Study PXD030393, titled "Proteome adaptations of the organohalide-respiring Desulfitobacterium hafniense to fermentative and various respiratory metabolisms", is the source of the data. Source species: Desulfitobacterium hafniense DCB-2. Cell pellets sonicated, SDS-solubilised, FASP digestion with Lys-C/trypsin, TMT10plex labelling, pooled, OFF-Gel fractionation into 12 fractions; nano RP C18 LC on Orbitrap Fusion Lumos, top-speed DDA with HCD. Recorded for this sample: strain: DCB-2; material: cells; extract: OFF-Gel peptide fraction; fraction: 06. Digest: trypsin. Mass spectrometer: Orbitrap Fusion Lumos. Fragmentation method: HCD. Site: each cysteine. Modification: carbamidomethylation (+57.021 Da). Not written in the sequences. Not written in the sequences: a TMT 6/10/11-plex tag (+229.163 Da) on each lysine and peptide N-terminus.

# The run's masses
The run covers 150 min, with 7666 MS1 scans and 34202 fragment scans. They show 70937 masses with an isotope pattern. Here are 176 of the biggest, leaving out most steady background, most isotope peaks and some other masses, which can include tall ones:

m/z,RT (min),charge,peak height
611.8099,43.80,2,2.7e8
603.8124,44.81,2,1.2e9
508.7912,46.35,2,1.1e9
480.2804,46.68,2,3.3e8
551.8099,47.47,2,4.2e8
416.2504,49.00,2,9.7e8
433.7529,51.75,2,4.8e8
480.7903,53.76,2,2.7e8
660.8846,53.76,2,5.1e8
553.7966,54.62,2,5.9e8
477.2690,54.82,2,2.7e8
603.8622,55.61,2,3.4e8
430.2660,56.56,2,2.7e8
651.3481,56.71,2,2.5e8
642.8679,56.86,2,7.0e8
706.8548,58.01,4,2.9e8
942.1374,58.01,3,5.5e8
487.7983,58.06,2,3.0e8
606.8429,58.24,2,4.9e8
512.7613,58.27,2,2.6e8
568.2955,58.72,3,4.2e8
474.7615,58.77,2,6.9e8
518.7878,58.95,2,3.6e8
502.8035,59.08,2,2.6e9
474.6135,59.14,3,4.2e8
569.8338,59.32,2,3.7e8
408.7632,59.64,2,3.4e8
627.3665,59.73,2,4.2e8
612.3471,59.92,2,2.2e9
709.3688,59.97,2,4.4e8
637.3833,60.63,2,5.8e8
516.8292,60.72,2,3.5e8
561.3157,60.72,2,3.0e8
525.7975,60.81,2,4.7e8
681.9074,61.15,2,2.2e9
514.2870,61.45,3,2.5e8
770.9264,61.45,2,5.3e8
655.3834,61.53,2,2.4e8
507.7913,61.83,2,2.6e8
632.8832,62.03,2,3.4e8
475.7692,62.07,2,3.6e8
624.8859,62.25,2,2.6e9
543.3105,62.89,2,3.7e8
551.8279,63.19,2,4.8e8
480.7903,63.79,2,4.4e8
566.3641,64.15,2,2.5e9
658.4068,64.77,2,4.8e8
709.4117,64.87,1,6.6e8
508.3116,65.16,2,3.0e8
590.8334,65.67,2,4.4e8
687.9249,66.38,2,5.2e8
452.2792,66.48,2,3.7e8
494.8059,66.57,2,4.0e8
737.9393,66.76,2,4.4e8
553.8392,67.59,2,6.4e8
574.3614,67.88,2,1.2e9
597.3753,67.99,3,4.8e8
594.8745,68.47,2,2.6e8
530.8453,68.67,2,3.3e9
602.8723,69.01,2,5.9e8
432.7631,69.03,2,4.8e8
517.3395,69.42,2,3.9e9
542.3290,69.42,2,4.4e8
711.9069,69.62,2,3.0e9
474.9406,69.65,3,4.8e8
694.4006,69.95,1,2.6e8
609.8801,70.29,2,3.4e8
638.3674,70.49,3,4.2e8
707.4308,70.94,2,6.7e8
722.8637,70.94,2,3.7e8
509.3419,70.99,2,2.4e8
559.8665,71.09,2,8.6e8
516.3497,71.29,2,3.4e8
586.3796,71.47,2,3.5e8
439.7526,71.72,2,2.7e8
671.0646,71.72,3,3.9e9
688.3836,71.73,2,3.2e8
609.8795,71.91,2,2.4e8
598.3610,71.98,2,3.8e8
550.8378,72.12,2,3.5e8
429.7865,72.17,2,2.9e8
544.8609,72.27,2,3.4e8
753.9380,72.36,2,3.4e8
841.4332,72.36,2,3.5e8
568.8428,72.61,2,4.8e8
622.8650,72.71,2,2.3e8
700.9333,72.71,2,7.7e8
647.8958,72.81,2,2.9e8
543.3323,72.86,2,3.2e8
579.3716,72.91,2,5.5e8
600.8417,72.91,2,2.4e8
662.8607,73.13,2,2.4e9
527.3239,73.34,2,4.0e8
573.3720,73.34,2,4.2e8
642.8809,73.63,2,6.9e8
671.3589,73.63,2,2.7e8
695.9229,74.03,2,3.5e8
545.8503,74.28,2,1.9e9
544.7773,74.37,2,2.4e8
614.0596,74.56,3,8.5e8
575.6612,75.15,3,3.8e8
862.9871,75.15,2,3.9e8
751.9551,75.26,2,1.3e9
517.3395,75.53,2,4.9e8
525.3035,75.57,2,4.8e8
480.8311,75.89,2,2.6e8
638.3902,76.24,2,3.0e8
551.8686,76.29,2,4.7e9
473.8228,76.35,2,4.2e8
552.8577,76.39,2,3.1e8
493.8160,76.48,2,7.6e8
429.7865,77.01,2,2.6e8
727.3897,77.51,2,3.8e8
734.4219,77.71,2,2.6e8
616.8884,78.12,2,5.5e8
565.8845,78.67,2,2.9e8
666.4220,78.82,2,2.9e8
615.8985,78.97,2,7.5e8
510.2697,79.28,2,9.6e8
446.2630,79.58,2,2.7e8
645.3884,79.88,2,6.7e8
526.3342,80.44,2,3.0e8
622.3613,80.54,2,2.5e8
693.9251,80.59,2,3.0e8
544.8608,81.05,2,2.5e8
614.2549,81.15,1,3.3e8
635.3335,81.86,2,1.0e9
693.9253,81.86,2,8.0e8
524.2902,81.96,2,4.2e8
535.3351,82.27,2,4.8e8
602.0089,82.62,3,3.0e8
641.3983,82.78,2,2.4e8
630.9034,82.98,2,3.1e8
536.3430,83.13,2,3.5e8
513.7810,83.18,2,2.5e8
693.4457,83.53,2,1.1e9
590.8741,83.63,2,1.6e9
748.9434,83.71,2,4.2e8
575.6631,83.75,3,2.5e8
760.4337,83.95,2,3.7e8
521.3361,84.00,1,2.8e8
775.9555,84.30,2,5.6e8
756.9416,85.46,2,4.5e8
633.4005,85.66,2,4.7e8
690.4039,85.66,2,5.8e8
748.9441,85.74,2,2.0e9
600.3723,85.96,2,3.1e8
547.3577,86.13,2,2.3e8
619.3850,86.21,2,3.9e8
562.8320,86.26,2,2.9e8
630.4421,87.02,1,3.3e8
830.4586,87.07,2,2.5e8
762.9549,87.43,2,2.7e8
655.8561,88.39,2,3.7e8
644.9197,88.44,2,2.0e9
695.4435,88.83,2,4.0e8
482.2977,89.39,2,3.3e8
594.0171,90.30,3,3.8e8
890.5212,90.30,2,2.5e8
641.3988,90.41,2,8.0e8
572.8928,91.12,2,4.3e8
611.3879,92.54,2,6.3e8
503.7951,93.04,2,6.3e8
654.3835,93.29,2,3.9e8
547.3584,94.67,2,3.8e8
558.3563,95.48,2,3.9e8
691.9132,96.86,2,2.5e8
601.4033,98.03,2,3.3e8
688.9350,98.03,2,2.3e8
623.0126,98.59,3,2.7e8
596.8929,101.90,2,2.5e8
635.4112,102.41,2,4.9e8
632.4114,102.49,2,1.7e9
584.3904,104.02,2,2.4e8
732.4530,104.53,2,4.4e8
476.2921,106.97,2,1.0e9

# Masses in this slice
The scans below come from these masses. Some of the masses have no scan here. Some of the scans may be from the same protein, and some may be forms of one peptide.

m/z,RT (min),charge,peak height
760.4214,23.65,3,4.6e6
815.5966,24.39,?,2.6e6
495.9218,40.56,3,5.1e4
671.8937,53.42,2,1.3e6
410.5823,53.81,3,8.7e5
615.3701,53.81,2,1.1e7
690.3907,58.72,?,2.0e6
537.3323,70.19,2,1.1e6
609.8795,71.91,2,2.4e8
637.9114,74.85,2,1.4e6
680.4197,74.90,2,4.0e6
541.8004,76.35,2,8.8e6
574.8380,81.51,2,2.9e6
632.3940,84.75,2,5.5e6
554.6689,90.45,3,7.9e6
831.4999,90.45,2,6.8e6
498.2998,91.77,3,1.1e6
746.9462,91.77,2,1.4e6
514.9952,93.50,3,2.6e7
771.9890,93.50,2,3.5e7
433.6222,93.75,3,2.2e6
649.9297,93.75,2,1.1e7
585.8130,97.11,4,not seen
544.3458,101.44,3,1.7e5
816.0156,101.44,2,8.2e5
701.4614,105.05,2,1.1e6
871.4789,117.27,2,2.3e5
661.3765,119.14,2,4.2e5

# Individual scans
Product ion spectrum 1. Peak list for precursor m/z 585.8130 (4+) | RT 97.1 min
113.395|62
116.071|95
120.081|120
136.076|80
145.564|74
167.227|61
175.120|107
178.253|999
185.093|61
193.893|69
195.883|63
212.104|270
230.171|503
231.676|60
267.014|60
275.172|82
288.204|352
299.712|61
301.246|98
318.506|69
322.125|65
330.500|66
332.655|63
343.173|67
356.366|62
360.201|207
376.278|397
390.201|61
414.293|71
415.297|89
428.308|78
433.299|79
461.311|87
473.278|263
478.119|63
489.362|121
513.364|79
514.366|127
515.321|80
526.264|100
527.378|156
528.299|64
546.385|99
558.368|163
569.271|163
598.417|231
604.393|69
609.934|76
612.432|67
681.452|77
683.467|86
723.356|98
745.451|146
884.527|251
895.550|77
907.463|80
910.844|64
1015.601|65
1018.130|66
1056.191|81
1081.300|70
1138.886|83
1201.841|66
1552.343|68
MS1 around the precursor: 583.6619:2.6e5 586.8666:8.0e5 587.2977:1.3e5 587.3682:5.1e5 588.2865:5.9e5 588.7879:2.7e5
Candidate peptides: none found

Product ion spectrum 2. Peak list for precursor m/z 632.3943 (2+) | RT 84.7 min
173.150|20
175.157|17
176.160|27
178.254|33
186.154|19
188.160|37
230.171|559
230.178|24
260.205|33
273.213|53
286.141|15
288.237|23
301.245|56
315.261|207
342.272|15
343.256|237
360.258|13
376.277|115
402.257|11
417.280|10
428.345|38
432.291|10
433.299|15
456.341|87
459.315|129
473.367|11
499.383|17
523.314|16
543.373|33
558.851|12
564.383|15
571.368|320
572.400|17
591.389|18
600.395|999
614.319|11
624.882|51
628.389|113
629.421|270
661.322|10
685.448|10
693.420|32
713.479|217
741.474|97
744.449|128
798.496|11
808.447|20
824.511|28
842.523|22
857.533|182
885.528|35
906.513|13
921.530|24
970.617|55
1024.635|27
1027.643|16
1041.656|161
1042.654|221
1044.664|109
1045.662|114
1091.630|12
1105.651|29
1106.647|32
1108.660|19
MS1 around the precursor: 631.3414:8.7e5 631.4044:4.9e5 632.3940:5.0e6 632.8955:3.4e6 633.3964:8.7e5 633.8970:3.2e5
Candidate peptides:
* IIDGIM(+15.99)K | confident, 99%
Assignments:
* 230.17 = tag ion
* 286.14 = internal IDG
* 315.26 = a1
* 343.26 = b1
* 376.28 = y1
* 428.35 = a2
* 456.34 = b2
* 459.32 = y2-CH4SO
* 523.31 = y2
* 543.37 = a3
* 571.37 = b3
* 572.40 = y3-CH4SO
* 600.40 = a4
* 628.39 = b4
* 629.42 = y4-CH4SO
* 693.42 = y4
* 713.48 = a5
* 741.47 = b5
* 744.45 = y5-CH4SO
* 808.45 = y5
* 824.51 = b6-CH4SO
* 857.53 = y6-CH4SO
* 921.53 = y6

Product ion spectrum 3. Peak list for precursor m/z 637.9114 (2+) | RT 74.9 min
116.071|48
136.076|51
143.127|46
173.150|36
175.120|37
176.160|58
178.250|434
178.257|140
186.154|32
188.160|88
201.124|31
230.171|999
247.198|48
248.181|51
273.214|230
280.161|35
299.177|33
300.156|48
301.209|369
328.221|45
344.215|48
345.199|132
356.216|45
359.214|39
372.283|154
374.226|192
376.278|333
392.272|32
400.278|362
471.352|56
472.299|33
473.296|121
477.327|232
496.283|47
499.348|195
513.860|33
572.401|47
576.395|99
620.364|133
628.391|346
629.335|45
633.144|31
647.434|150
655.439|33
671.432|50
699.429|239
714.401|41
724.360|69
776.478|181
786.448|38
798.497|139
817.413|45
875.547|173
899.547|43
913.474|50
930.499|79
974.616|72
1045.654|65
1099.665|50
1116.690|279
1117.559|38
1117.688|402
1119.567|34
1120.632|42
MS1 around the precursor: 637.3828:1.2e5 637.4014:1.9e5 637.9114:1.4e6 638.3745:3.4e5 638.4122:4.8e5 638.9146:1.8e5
Candidate peptides:
* AVLADSIK | unlikely, 25%
* AVLDASIK | unlikely, 20%
The order of two neighbouring residues is in doubt.
Assignments for the leading candidate:
* 230.17 = tag ion
* 273.21 = a1
* 300.16 = internal LAD
* 301.21 = b1
* 372.28 = a2
* 376.28 = y1
* 400.28 = b2
* 471.35 = y2-H2O
* 576.40 = y3
* 671.43 = a5
* 699.43 = b5
* 875.55 = y6
* 899.55 = b7
* 974.62 = y7

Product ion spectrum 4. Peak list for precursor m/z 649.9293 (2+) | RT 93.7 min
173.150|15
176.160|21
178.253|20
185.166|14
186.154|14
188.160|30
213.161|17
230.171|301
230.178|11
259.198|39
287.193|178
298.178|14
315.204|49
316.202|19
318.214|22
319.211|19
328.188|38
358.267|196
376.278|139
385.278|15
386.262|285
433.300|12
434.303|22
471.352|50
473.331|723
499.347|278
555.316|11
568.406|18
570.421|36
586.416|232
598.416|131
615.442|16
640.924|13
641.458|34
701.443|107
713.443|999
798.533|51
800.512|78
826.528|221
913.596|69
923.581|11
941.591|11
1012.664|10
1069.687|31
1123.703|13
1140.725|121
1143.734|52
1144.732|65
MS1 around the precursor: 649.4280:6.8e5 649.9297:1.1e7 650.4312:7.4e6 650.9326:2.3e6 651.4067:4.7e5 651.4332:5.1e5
Candidate peptides:
* GVLVDIPK | confident, 99%
Assignments:
* 185.17 = internal VL-CO
* 213.16 = internal VL
* 230.17 = tag ion
* 259.20 = a1
* 287.19 = b1
* 328.19 = internal LVD
* 358.27 = a2
* 376.28 = y1
* 386.26 = b2
* 471.35 = a3
* 473.33 = y2
* 499.35 = b3
* 568.41 = y3-H2O
* 570.42 = a4
* 586.42 = y3
* 598.42 = b4
* 640.92 = prec-H2O++
* 701.44 = y4
* 713.44 = b5
* 798.53 = a6
* 800.51 = y5
* 826.53 = b6
* 913.60 = y6
* 923.58 = b7
* 1012.66 = y7

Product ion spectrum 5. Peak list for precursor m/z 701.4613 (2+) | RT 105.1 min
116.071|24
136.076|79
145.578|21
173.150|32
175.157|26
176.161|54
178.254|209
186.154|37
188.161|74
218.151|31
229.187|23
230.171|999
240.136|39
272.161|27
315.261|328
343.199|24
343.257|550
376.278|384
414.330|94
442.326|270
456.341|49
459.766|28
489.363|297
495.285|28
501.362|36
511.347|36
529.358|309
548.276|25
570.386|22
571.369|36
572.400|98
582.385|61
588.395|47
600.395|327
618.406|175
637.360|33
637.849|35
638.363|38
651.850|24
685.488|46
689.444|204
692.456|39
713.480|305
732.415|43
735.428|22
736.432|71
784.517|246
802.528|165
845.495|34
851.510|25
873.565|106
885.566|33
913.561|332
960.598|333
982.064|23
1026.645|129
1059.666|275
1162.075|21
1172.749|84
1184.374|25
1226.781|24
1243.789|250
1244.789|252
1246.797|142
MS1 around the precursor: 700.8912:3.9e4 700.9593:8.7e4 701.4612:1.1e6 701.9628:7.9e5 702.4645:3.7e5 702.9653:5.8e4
Candidate peptides:
* LVSALAEIK | confident, 99%
Assignments:
* 230.17 = tag ion
* 272.16 = internal SAL
* 315.26 = a1
* 343.20 = internal SALA
* 343.26 = b1
* 376.28 = y1
* 414.33 = a2
* 442.33 = b2
* 489.36 = y2
* 501.36 = a3
* 511.35 = b3-H2O
* 529.36 = b3
* 572.40 = a4
* 582.39 = b4-H2O
* 600.40 = b4
* 618.41 = y3
* 685.49 = a5
* 689.44 = y4
* 692.46 = prec-H2O++
* 713.48 = b5
* 784.52 = b6
* 802.53 = y5
* 873.57 = y6
* 885.57 = a7
* 913.56 = b7
* 960.60 = y7
* 1026.65 = b8
* 1059.67 = y8

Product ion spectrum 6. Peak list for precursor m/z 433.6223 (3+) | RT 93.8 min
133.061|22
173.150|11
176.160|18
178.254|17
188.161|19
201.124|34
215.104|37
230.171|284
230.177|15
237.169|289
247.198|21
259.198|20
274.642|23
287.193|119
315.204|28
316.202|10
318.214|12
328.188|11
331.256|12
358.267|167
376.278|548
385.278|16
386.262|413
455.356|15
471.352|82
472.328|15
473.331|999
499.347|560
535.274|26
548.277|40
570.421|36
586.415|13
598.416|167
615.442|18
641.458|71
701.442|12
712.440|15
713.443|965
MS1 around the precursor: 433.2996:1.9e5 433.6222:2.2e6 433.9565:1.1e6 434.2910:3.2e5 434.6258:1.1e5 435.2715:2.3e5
Same neutral mass as scan 4, in a different charge state and at about the same time. The peaks in common include scan 4's b2, b3, b4, b5, y1, y2, y3 and y4.
Candidate peptides:
* GVLVDIPK | confident, 99%
Assignments:
* 215.10 = internal VD
* 230.17 = tag ion
* 237.17 = y2++
* 259.20 = a1
* 287.19 = b1
* 328.19 = internal LVD
* 358.27 = a2
* 376.28 = y1
* 386.26 = b2
* 471.35 = a3
* 473.33 = y2
* 499.35 = b3
* 570.42 = a4
* 586.42 = y3
* 598.42 = b4
* 701.44 = y4
* 713.44 = b5

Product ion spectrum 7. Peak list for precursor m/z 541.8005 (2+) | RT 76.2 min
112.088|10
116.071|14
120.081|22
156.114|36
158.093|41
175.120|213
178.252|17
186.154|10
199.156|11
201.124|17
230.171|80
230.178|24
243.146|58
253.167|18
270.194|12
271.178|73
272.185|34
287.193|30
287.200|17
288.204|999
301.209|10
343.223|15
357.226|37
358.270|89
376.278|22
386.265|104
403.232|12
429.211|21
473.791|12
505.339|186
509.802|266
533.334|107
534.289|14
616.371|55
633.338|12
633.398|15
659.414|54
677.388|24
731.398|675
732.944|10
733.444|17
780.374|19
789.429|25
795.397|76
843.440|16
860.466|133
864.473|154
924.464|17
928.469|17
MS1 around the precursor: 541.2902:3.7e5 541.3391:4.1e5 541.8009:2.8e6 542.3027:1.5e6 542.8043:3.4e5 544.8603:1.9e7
Candidate peptides:
* GVFM(+15.99)DIR | probable, 85%
Assignments:
* 112.09 = R-NH3 immonium
* 120.08 = F immonium
* 158.09 = y1-NH3
* 175.12 = y1
* 230.17 = tag ion
* 270.19 = y2-H2O
* 271.18 = y2-NH3
* 287.19 = b1
* 288.20 = y2
* 358.27 = a2
* 386.27 = b2
* 403.23 = y3
* 505.34 = a3
* 509.80 = prec-CH4SO++
* 533.33 = b3
* 616.37 = b4-CH4SO
* 633.34 = y5-CH4SO
* 731.40 = b5-CH4SO
* 795.40 = b5

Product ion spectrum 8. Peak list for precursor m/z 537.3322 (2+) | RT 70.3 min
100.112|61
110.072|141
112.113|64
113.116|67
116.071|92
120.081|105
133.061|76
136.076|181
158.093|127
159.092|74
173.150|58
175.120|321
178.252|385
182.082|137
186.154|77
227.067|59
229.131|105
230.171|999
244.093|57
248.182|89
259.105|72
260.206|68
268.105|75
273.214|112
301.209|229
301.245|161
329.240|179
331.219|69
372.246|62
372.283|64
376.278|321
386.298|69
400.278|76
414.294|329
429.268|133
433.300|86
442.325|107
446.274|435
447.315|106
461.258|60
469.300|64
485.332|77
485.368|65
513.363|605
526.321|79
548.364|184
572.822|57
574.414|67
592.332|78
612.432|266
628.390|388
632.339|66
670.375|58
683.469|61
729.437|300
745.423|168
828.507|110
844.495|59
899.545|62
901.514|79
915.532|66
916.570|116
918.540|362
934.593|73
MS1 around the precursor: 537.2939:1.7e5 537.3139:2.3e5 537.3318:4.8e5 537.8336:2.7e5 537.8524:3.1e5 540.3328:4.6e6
Candidate peptides:
* VLADTVAR | confident, 99%
Assignments:
* 158.09 = y1-NH3
* 175.12 = y1
* 229.13 = y2-NH3
* 230.17 = tag ion
* 301.25 = a1
* 329.24 = b1
* 442.33 = b2
* 446.27 = y4
* 485.37 = a3
* 513.36 = b3
* 628.39 = b4
* 632.34 = y6
* 729.44 = b5
* 745.42 = y7
* 828.51 = b6
* 899.55 = b7

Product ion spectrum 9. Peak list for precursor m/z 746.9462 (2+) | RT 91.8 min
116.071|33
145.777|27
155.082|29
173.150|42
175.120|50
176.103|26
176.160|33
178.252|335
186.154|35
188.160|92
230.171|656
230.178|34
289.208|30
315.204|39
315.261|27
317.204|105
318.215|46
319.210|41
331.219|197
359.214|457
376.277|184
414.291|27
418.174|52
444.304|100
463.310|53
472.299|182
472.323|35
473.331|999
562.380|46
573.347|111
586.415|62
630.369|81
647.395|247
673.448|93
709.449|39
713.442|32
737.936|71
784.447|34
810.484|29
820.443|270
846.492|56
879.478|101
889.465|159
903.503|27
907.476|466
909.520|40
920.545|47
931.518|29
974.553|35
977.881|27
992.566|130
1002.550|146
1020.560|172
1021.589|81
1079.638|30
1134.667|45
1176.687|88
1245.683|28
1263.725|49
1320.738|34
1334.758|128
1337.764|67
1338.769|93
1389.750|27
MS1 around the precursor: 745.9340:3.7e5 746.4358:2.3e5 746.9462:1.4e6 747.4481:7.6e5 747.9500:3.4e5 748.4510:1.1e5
Candidate peptides:
* SPGLAEFVSK | probable, 90%
Assignments:
* 230.17 = tag ion
* 289.21 = a1
* 317.20 = b1
* 376.28 = y1
* 463.31 = y2
* 562.38 = y3
* 709.45 = y4
* 737.94 = prec-H2O++
* 784.45 = b6
* 909.52 = y6
* 931.52 = b7
* 1079.64 = y8
* 1176.69 = y9

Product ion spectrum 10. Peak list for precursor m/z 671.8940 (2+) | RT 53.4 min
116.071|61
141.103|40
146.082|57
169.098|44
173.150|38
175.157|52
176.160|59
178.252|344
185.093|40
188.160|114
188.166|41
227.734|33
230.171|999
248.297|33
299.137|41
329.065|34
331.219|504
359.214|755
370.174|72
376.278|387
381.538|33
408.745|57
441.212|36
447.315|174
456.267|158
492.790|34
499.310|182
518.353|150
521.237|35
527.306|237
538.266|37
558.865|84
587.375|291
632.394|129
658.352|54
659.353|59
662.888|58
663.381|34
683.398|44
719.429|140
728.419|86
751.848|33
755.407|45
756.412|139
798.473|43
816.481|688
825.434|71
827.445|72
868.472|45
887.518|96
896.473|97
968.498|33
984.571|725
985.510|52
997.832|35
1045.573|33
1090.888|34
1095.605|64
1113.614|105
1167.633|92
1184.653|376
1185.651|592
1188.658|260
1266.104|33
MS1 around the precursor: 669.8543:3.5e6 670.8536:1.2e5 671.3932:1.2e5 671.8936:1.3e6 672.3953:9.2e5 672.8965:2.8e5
Candidate peptides:
* EPAPSNAAK | confident, 99%
Assignments:
* 141.10 = internal PA-CO
* 169.10 = internal PA
* 185.09 = internal PS
* 230.17 = tag ion
* 299.14 = internal PSN
* 331.22 = a1
* 359.21 = b1
* 370.17 = internal APSN
* 376.28 = y1
* 408.75 = y6++
* 441.21 = internal PSNAA
* 447.32 = y2
* 456.27 = b2
* 492.79 = y8++
* 499.31 = a3
* 518.35 = y3
* 527.31 = b3
* 538.27 = internal PAPSNA
* 632.39 = y4
* 662.89 = prec-H2O++
* 663.38 = prec-NH3++
* 719.43 = y5
* 798.47 = y6-H2O
* 816.48 = y6
* 825.43 = b6
* 868.47 = a7
* 887.52 = y7
* 896.47 = b7
* 984.57 = y8

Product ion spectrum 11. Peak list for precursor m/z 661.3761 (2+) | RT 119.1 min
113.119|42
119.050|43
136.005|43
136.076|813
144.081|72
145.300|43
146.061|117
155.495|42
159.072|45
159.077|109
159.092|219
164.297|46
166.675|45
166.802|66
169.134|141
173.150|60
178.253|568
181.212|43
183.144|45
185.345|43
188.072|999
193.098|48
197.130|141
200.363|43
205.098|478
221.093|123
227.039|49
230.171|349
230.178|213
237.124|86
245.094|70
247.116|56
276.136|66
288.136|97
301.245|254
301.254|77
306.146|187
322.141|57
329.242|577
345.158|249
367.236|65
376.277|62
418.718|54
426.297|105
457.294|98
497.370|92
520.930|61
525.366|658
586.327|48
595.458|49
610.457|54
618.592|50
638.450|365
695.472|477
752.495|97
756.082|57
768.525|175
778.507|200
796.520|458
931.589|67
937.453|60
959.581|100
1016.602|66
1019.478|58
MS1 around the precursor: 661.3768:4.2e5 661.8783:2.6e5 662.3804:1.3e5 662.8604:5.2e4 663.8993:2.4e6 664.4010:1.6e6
Candidate peptides:
* VPVLGTYGTW | confident, 99%
Assignments:
* 136.08 = Y immonium
* 159.08 = internal GT
* 159.09 = W immonium
* 169.13 = internal PV-CO
* 193.10 = internal YG-CO
* 197.13 = internal PV
* 205.10 = y1
* 221.09 = internal YG
* 230.17 = tag ion
* 288.14 = y2-H2O
* 301.25 = a1
* 306.15 = y2
* 322.14 = internal GTY
* 329.24 = b1
* 345.16 = y3-H2O
* 367.24 = internal PVLG
* 426.30 = b2
* 497.37 = a3
* 525.37 = b3
* 610.46 = a4
* 638.45 = b4
* 695.47 = b5
* 768.53 = a6
* 778.51 = b6-H2O
* 796.52 = b6
* 931.59 = a7
* 959.58 = b7
* 1016.60 = b8

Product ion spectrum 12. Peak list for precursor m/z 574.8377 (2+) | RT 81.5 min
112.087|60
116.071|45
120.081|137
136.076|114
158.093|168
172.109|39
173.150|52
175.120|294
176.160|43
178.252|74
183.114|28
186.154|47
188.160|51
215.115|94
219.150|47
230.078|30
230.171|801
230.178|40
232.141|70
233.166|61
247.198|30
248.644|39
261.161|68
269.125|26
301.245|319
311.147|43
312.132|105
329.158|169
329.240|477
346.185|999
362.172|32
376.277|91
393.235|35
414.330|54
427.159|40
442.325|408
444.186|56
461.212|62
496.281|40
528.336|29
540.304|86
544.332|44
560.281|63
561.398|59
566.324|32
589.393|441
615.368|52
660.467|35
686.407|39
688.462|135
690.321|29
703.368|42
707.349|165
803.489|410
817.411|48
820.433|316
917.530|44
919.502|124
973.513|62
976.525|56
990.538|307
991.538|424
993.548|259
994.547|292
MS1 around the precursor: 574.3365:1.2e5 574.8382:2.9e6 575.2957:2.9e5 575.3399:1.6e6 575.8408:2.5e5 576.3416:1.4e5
Candidate peptides:
* VIFVDNGR | confident, 99%
Assignments:
* 112.09 = R-NH3 immonium
* 120.08 = F immonium
* 158.09 = y1-NH3
* 175.12 = y1
* 215.12 = y2-NH3
* 230.08 = internal DN
* 230.17 = tag ion
* 232.14 = y2
* 233.17 = internal IF-CO
* 261.16 = internal IF
* 301.25 = a1
* 329.16 = y3-NH3
* 329.24 = b1
* 346.19 = y3
* 362.17 = internal FVD
* 414.33 = a2
* 442.33 = b2
* 444.19 = y4-NH3
* 461.21 = y4
* 560.28 = y5
* 561.40 = a3
* 566.32 = prec-NH3++
* 589.39 = b3
* 660.47 = a4
* 688.46 = b4
* 690.32 = y6-NH3
* 707.35 = y6
* 803.49 = b5
* 820.43 = y7
* 917.53 = b6

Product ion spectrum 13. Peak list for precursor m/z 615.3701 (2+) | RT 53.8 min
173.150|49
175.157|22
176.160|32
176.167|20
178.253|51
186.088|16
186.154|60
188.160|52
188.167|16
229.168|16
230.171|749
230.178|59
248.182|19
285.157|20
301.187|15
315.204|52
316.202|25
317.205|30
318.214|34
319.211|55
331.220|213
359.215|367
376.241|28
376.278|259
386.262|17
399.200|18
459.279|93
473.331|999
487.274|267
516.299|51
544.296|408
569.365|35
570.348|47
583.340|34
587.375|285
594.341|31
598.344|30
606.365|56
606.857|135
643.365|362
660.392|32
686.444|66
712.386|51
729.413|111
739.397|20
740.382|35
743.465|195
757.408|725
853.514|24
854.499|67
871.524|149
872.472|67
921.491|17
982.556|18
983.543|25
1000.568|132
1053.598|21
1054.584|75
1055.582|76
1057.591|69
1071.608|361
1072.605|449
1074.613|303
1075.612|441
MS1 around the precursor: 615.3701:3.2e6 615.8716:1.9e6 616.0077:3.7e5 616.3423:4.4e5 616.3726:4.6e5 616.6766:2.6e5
Candidate peptides:
* EQGVNPK | confident, 99%
Assignments:
* 186.09 = internal QG
* 230.17 = tag ion
* 285.16 = internal QGV
* 331.22 = a1
* 359.22 = b1
* 376.28 = y1
* 399.20 = internal QGVN
* 459.28 = a2
* 473.33 = y2
* 487.27 = b2
* 516.30 = a3
* 544.30 = b3
* 569.37 = y3-H2O
* 570.35 = y3-NH3
* 587.38 = y3
* 606.37 = prec-H2O++
* 606.86 = prec-NH3++
* 643.37 = b4
* 686.44 = y4
* 729.41 = a5
* 739.40 = b5-H2O
* 740.38 = b5-NH3
* 743.47 = y5
* 757.41 = b5
* 854.50 = y6-NH3
* 871.52 = y6

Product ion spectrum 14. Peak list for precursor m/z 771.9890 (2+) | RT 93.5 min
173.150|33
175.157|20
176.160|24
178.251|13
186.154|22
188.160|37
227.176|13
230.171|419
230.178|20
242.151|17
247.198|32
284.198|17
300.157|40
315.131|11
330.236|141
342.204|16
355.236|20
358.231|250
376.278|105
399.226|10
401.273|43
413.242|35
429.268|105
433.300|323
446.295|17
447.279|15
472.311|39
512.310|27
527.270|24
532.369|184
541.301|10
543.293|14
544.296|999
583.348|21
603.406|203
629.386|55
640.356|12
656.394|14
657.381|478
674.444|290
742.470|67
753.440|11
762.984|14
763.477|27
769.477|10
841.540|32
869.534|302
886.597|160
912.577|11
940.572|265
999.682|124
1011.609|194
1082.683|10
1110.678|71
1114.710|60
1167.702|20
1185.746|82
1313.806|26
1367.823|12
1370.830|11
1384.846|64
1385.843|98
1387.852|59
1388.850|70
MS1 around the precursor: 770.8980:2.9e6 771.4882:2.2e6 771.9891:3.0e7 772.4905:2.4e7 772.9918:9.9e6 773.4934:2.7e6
Candidate peptides:
* QADIIVAAVGK | confident, 99%
Assignments:
* 227.18 = internal II
* 230.17 = tag ion
* 242.15 = internal VAA
* 284.20 = internal IVA
* 300.16 = internal ADI
* 330.24 = a1
* 342.20 = internal DII
* 355.24 = internal IVAA
* 358.23 = b1
* 376.28 = y1
* 401.27 = a2
* 413.24 = internal ADII
* 429.27 = b2
* 433.30 = y2
* 527.27 = b3-NH3
* 532.37 = y3
* 544.30 = b3
* 603.41 = y4
* 629.39 = a4
* 640.36 = b4-NH3
* 657.38 = b4
* 674.44 = y5
* 753.44 = b5-NH3
* 762.98 = prec-H2O++
* 763.48 = prec-NH3++
* 841.54 = a6
* 869.53 = b6
* 886.60 = y7
* 912.58 = a7
* 940.57 = b7
* 999.68 = y8
* 1011.61 = b8
* 1082.68 = a9
* 1110.68 = b9
* 1114.71 = y9
* 1167.70 = b10
* 1185.75 = y10

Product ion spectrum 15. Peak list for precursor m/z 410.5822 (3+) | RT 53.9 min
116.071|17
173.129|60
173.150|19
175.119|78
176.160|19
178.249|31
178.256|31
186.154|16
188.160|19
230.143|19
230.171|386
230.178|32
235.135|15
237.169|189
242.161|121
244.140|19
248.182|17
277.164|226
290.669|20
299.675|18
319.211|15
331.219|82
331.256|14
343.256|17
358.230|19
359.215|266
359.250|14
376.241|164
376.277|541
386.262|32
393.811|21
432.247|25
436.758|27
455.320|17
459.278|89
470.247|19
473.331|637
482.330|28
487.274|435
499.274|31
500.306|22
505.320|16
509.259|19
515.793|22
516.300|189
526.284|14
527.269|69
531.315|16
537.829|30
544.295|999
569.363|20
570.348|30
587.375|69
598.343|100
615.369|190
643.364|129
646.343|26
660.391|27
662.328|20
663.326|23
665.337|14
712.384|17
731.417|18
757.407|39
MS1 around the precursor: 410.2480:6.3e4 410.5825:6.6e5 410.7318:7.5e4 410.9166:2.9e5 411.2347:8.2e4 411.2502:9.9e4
The same neutral mass as scan 13, at another charge and at about the same time. Recurring here: scan 13's b1, b2, b3, b4, b5, y1, y2 and y3.
Candidate peptides:
* EQGVNPK | confident, 99%
Assignments:
* 230.17 = tag ion
* 237.17 = y2++
* 331.22 = a1
* 359.22 = b1
* 359.25 = y1-NH3
* 376.28 = y1
* 455.32 = y2-H2O
* 459.28 = a2
* 470.25 = b2-NH3
* 473.33 = y2
* 487.27 = b2
* 516.30 = a3
* 526.28 = b3-H2O
* 527.27 = b3-NH3
* 544.30 = b3
* 569.36 = y3-H2O
* 570.35 = y3-NH3
* 587.38 = y3
* 615.37 = prec++
* 643.36 = b4
* 757.41 = b5

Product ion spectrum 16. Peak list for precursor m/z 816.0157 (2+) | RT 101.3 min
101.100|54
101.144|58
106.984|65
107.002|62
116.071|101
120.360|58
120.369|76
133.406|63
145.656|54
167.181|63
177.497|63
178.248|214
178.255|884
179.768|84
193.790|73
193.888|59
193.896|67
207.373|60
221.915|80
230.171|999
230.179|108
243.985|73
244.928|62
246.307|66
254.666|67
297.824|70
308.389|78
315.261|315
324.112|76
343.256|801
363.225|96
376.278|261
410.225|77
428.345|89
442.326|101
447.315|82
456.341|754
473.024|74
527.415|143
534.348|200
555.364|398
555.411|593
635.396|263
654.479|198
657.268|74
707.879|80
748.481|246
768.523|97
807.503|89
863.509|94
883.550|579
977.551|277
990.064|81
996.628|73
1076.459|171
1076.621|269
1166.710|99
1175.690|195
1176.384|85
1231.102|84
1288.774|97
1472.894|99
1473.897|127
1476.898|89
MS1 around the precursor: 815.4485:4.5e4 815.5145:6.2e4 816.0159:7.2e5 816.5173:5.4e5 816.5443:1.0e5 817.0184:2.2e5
Candidate peptides:
* LLVVNDITSAK | confident, 99%
Assignments:
* 230.17 = tag ion
* 315.26 = a1
* 343.26 = b1
* 376.28 = y1
* 428.35 = a2
* 447.32 = y2
* 456.34 = b2
* 527.42 = a3
* 534.35 = y3
* 555.41 = b3
* 635.40 = y4
* 654.48 = b4
* 748.48 = y5
* 768.52 = b5
* 807.50 = prec-NH3++
* 863.51 = y6
* 883.55 = b6
* 977.55 = y7
* 996.63 = b7
* 1076.62 = y8
* 1166.71 = b9-H2O
* 1175.69 = y9
* 1288.77 = y10

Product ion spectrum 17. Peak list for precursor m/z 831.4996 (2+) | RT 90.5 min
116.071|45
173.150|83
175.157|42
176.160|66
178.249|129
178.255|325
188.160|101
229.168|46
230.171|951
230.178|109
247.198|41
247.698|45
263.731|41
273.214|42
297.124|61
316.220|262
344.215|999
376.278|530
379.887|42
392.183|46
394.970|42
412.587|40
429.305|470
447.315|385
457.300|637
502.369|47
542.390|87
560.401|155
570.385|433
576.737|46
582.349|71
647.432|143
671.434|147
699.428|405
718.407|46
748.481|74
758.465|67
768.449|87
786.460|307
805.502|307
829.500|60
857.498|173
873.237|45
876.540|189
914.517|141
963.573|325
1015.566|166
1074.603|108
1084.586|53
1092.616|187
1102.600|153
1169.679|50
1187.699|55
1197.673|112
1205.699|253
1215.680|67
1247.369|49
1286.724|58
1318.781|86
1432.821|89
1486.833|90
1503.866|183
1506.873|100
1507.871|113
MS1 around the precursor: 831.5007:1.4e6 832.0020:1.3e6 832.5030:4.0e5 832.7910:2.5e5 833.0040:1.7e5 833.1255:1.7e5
Candidate peptides:
* NILESAGTSLAK | confident, 99%
Assignments:
* 230.17 = tag ion
* 316.22 = a1
* 344.22 = b1
* 376.28 = y1
* 429.31 = a2
* 447.32 = y2
* 457.30 = b2
* 542.39 = a3
* 560.40 = y3
* 570.39 = b3
* 647.43 = y4
* 671.43 = a4
* 699.43 = b4
* 748.48 = y5
* 758.47 = a5
* 768.45 = b5-H2O
* 786.46 = b5
* 805.50 = y6
* 829.50 = a6
* 857.50 = b6
* 876.54 = y7
* 914.52 = b7
* 963.57 = y8
* 1015.57 = b8
* 1074.60 = y9-H2O
* 1084.59 = b9-H2O
* 1092.62 = y9
* 1102.60 = b9
* 1187.70 = y10-H2O
* 1197.67 = b10-H2O
* 1205.70 = y10
* 1215.68 = b10
* 1286.72 = b11
* 1318.78 = y11

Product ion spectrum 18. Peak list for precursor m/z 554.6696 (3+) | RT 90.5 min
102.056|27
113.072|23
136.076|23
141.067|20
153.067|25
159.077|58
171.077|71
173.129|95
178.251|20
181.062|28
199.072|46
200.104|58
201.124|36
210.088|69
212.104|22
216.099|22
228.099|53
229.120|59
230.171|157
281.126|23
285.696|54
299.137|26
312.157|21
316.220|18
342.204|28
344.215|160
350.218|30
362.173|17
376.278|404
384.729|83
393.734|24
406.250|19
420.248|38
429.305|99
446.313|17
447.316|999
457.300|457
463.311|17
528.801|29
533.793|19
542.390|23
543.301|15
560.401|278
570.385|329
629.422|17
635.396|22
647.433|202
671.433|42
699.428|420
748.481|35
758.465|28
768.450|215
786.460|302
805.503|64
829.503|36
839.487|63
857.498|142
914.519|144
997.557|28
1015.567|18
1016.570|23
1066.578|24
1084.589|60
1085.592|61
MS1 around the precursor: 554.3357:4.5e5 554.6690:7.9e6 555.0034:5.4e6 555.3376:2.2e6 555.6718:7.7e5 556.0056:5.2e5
The same neutral mass as scan 17, at another charge and at about the same time. The peaks in common include that scan's b7, b8, y1, y2, y3, y4, y5 and y6.
Candidate peptides:
* NILESAGTSLAK | confident, 99%
Assignments:
* 102.06 = E immonium
* 141.07 = internal SA-H2O
* 159.08 = internal SA
* 173.13 = internal SL-CO
* 201.12 = internal SL
* 216.10 = internal SAG
* 230.17 = tag ion
* 316.22 = a1
* 344.22 = b1
* 376.28 = y1
* 429.31 = a2
* 447.32 = y2
* 457.30 = b2
* 542.39 = a3
* 560.40 = y3
* 570.39 = b3
* 629.42 = y4-H2O
* 647.43 = y4
* 671.43 = a4
* 699.43 = b4
* 748.48 = y5
* 758.47 = a5
* 768.45 = b5-H2O
* 786.46 = b5
* 805.50 = y6
* 829.50 = a6
* 839.49 = b6-H2O
* 857.50 = b6
* 914.52 = b7
* 997.56 = b8-H2O
* 1015.57 = b8
* 1016.57 = b8 13C
* 1084.59 = b9-H2O
* 1085.59 = b9-H2O 13C

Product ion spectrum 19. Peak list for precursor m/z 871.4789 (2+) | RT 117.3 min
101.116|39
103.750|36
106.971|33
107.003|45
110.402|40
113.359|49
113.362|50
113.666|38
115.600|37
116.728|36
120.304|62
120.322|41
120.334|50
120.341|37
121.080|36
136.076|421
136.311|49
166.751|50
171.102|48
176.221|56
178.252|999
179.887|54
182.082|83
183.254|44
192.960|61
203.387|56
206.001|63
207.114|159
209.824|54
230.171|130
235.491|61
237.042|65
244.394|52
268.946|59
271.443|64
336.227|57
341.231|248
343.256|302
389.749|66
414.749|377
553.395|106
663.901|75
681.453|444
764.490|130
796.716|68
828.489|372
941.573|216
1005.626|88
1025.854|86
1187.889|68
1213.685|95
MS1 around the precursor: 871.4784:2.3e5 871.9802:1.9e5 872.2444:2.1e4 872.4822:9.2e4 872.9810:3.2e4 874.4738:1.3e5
Candidate peptides:
* LPIQM(+15.99)IQSGIAYY | confident, 99%
Assignments:
* 136.08 = Y immonium
* 182.08 = y1
* 230.17 = tag ion
* 343.26 = b1
* 553.40 = b3
* 681.45 = b4
* 764.49 = b5-CH4SO
* 828.49 = b5
* 941.57 = b6
* 1213.69 = b9

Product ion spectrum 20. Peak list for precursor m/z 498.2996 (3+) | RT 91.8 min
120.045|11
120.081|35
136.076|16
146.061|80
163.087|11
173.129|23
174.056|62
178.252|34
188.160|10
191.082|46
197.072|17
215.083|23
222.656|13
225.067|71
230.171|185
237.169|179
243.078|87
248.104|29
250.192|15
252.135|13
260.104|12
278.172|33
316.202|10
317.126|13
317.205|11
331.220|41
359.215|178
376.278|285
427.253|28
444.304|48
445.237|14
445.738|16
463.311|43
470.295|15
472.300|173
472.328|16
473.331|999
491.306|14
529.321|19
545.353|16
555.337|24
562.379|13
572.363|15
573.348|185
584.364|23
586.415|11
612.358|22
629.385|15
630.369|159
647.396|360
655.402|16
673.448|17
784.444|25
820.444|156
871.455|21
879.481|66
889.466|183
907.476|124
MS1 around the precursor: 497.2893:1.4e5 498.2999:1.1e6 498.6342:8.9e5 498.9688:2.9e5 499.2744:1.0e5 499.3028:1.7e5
Same neutral mass as scan 9, in a different charge state and at about the same time. The peaks in common include scan 9's b1, b6, y1, y2 and y3.
Candidate peptides:
* SPGLAEFVSK | probable, 90%
Assignments:
* 120.08 = F immonium
* 230.17 = tag ion
* 317.21 = b1
* 376.28 = y1
* 463.31 = y2
* 545.35 = y3-NH3
* 562.38 = y3
* 584.36 = b4
* 655.40 = b5
* 784.44 = b6

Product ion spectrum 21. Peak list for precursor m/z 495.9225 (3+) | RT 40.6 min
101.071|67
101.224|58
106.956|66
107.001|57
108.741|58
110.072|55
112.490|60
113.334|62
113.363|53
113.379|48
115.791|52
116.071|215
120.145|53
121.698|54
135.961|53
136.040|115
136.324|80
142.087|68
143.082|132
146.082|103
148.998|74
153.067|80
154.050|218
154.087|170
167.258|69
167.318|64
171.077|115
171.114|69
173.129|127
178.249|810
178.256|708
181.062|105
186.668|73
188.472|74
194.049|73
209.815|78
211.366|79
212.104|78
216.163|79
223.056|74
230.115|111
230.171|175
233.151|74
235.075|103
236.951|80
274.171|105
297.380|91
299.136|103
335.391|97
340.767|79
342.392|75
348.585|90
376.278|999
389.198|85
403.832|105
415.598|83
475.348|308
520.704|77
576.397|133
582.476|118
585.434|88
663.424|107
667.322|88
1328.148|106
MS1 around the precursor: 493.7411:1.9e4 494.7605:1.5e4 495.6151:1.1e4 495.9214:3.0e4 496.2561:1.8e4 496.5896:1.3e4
Candidate peptides: not identified

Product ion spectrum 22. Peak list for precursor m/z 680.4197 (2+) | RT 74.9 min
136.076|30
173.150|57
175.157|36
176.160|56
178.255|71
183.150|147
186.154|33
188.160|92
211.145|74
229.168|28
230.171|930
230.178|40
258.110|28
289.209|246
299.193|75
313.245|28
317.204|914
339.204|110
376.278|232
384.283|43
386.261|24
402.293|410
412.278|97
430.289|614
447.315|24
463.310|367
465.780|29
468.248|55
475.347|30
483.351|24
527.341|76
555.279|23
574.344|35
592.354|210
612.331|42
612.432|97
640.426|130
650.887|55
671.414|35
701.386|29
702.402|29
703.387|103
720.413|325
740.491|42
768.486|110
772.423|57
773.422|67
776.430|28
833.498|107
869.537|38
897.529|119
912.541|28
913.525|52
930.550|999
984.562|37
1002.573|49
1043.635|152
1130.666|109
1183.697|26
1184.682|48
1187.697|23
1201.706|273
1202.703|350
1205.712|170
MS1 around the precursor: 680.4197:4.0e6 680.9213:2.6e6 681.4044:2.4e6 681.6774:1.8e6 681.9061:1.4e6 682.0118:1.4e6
Candidate peptides:
* SLPIQESK | confident, 99%
Assignments:
* 183.15 = internal LP-CO
* 211.15 = internal LP
* 230.17 = tag ion
* 258.11 = internal QE
* 289.21 = a1
* 317.20 = b1
* 339.20 = internal PIQ
* 376.28 = y1
* 402.29 = a2
* 412.28 = b2-H2O
* 430.29 = b2
* 463.31 = y2
* 465.78 = y6++
* 468.25 = internal PIQE
* 527.34 = b3
* 555.28 = internal PIQES
* 574.34 = y3-H2O
* 592.35 = y3
* 612.43 = a4
* 640.43 = b4
* 671.41 = prec-H2O++
* 702.40 = y4-H2O
* 703.39 = y4-NH3
* 720.41 = y4
* 740.49 = a5
* 768.49 = b5
* 833.50 = y5
* 869.54 = a6
* 897.53 = b6
* 912.54 = y6-H2O
* 913.53 = y6-NH3
* 930.55 = y6
* 984.56 = b7
* 1043.64 = y7

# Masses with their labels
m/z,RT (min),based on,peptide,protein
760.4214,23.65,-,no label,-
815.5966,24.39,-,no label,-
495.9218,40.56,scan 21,no label,-
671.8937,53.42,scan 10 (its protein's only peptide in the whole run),EPAPSNAAK,Amino acid permease (B8FXM7) (rests on one peptide)
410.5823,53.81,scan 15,EQGVNPK,folD2
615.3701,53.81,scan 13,EQGVNPK,folD2
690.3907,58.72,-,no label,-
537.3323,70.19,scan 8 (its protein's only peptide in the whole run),VLADTVAR,Fumarate reductase/succinate dehydrogenase flavoprotein domain protein (B8FYT4) (rests on one peptide)
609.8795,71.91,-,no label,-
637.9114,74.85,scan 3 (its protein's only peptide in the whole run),AVLADSIK (only a guess),"ABC transporter related (B8G1K4), if the peptide is right (rests on one peptide)"
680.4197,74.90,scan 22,SLPIQESK,Orn/Lys/Arg decarboxylase major region (B8FZG6)
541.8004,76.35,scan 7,GVFM(+15.99)DIR,Uroporphyrinogen decarboxylase (URO-D) domain-containing protein (B8FVZ9)
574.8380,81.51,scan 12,VIFVDNGR,4Fe-4S ferredoxin-type domain-containing protein (B8FYL0)
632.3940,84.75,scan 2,IIDGIM(+15.99)K,Radical SAM domain protein (B8FTU1)
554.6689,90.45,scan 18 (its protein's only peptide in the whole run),NILESAGTSLAK,Endoribonuclease L-PSP (B8G261) (rests on one peptide)
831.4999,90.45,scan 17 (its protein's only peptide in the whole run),NILESAGTSLAK,Endoribonuclease L-PSP (B8G261) (rests on one peptide)
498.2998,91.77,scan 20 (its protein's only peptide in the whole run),SPGLAEFVSK,"Transcriptional regulator, MerR family (B8FXC9) (rests on one peptide)"
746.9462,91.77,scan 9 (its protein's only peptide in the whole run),SPGLAEFVSK,"Transcriptional regulator, MerR family (B8FXC9) (rests on one peptide)"
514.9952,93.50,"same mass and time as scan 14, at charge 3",QADIIVAAVGK,folD2
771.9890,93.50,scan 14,QADIIVAAVGK,folD2
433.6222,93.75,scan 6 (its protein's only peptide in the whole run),GVLVDIPK,4Fe-4S ferredoxin iron-sulfur binding domain protein (B8FXM0) (rests on one peptide)
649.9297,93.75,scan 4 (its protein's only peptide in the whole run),GVLVDIPK,4Fe-4S ferredoxin iron-sulfur binding domain protein (B8FXM0) (rests on one peptide)
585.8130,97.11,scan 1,no label,-
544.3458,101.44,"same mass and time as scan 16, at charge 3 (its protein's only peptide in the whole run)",LLVVNDITSAK,Diguanylate cyclase (B8FPU8) (rests on one peptide)
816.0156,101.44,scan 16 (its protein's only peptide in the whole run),LLVVNDITSAK,Diguanylate cyclase (B8FPU8) (rests on one peptide)
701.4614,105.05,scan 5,LVSALAEIK,Orn/Lys/Arg decarboxylase major region (B8FZG6)
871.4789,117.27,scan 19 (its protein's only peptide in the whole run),LPIQM(+15.99)IQSGIAYY,GTP cyclohydrolase 1 type 2 homolog (B8FTX9) (rests on one peptide)
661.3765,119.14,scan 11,VPVLGTYGTW,Uroporphyrinogen decarboxylase (URO-D) domain-containing protein (B8FVZ9)

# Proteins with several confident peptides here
- Scans 5 and 22: 2 peptides of Orn/Lys/Arg decarboxylase major region (Dhaf_0181, B8FZG6). These scans cover residues 376-384 and 418-425 of its 483 residues.
- Scans 7 and 11: 2 peptides of Uroporphyrinogen decarboxylase (URO-D) domain-containing protein (Dhaf_0721, B8FVZ9). These scans cover residues 27-36 and 199-205 of its 391 residues.
- Scans 13, 14 and 15: 2 peptides of Bifunctional protein FolD 2 (folD2, Q24UZ7). These scans cover residues 27-33 and 200-210 of its 284 residues.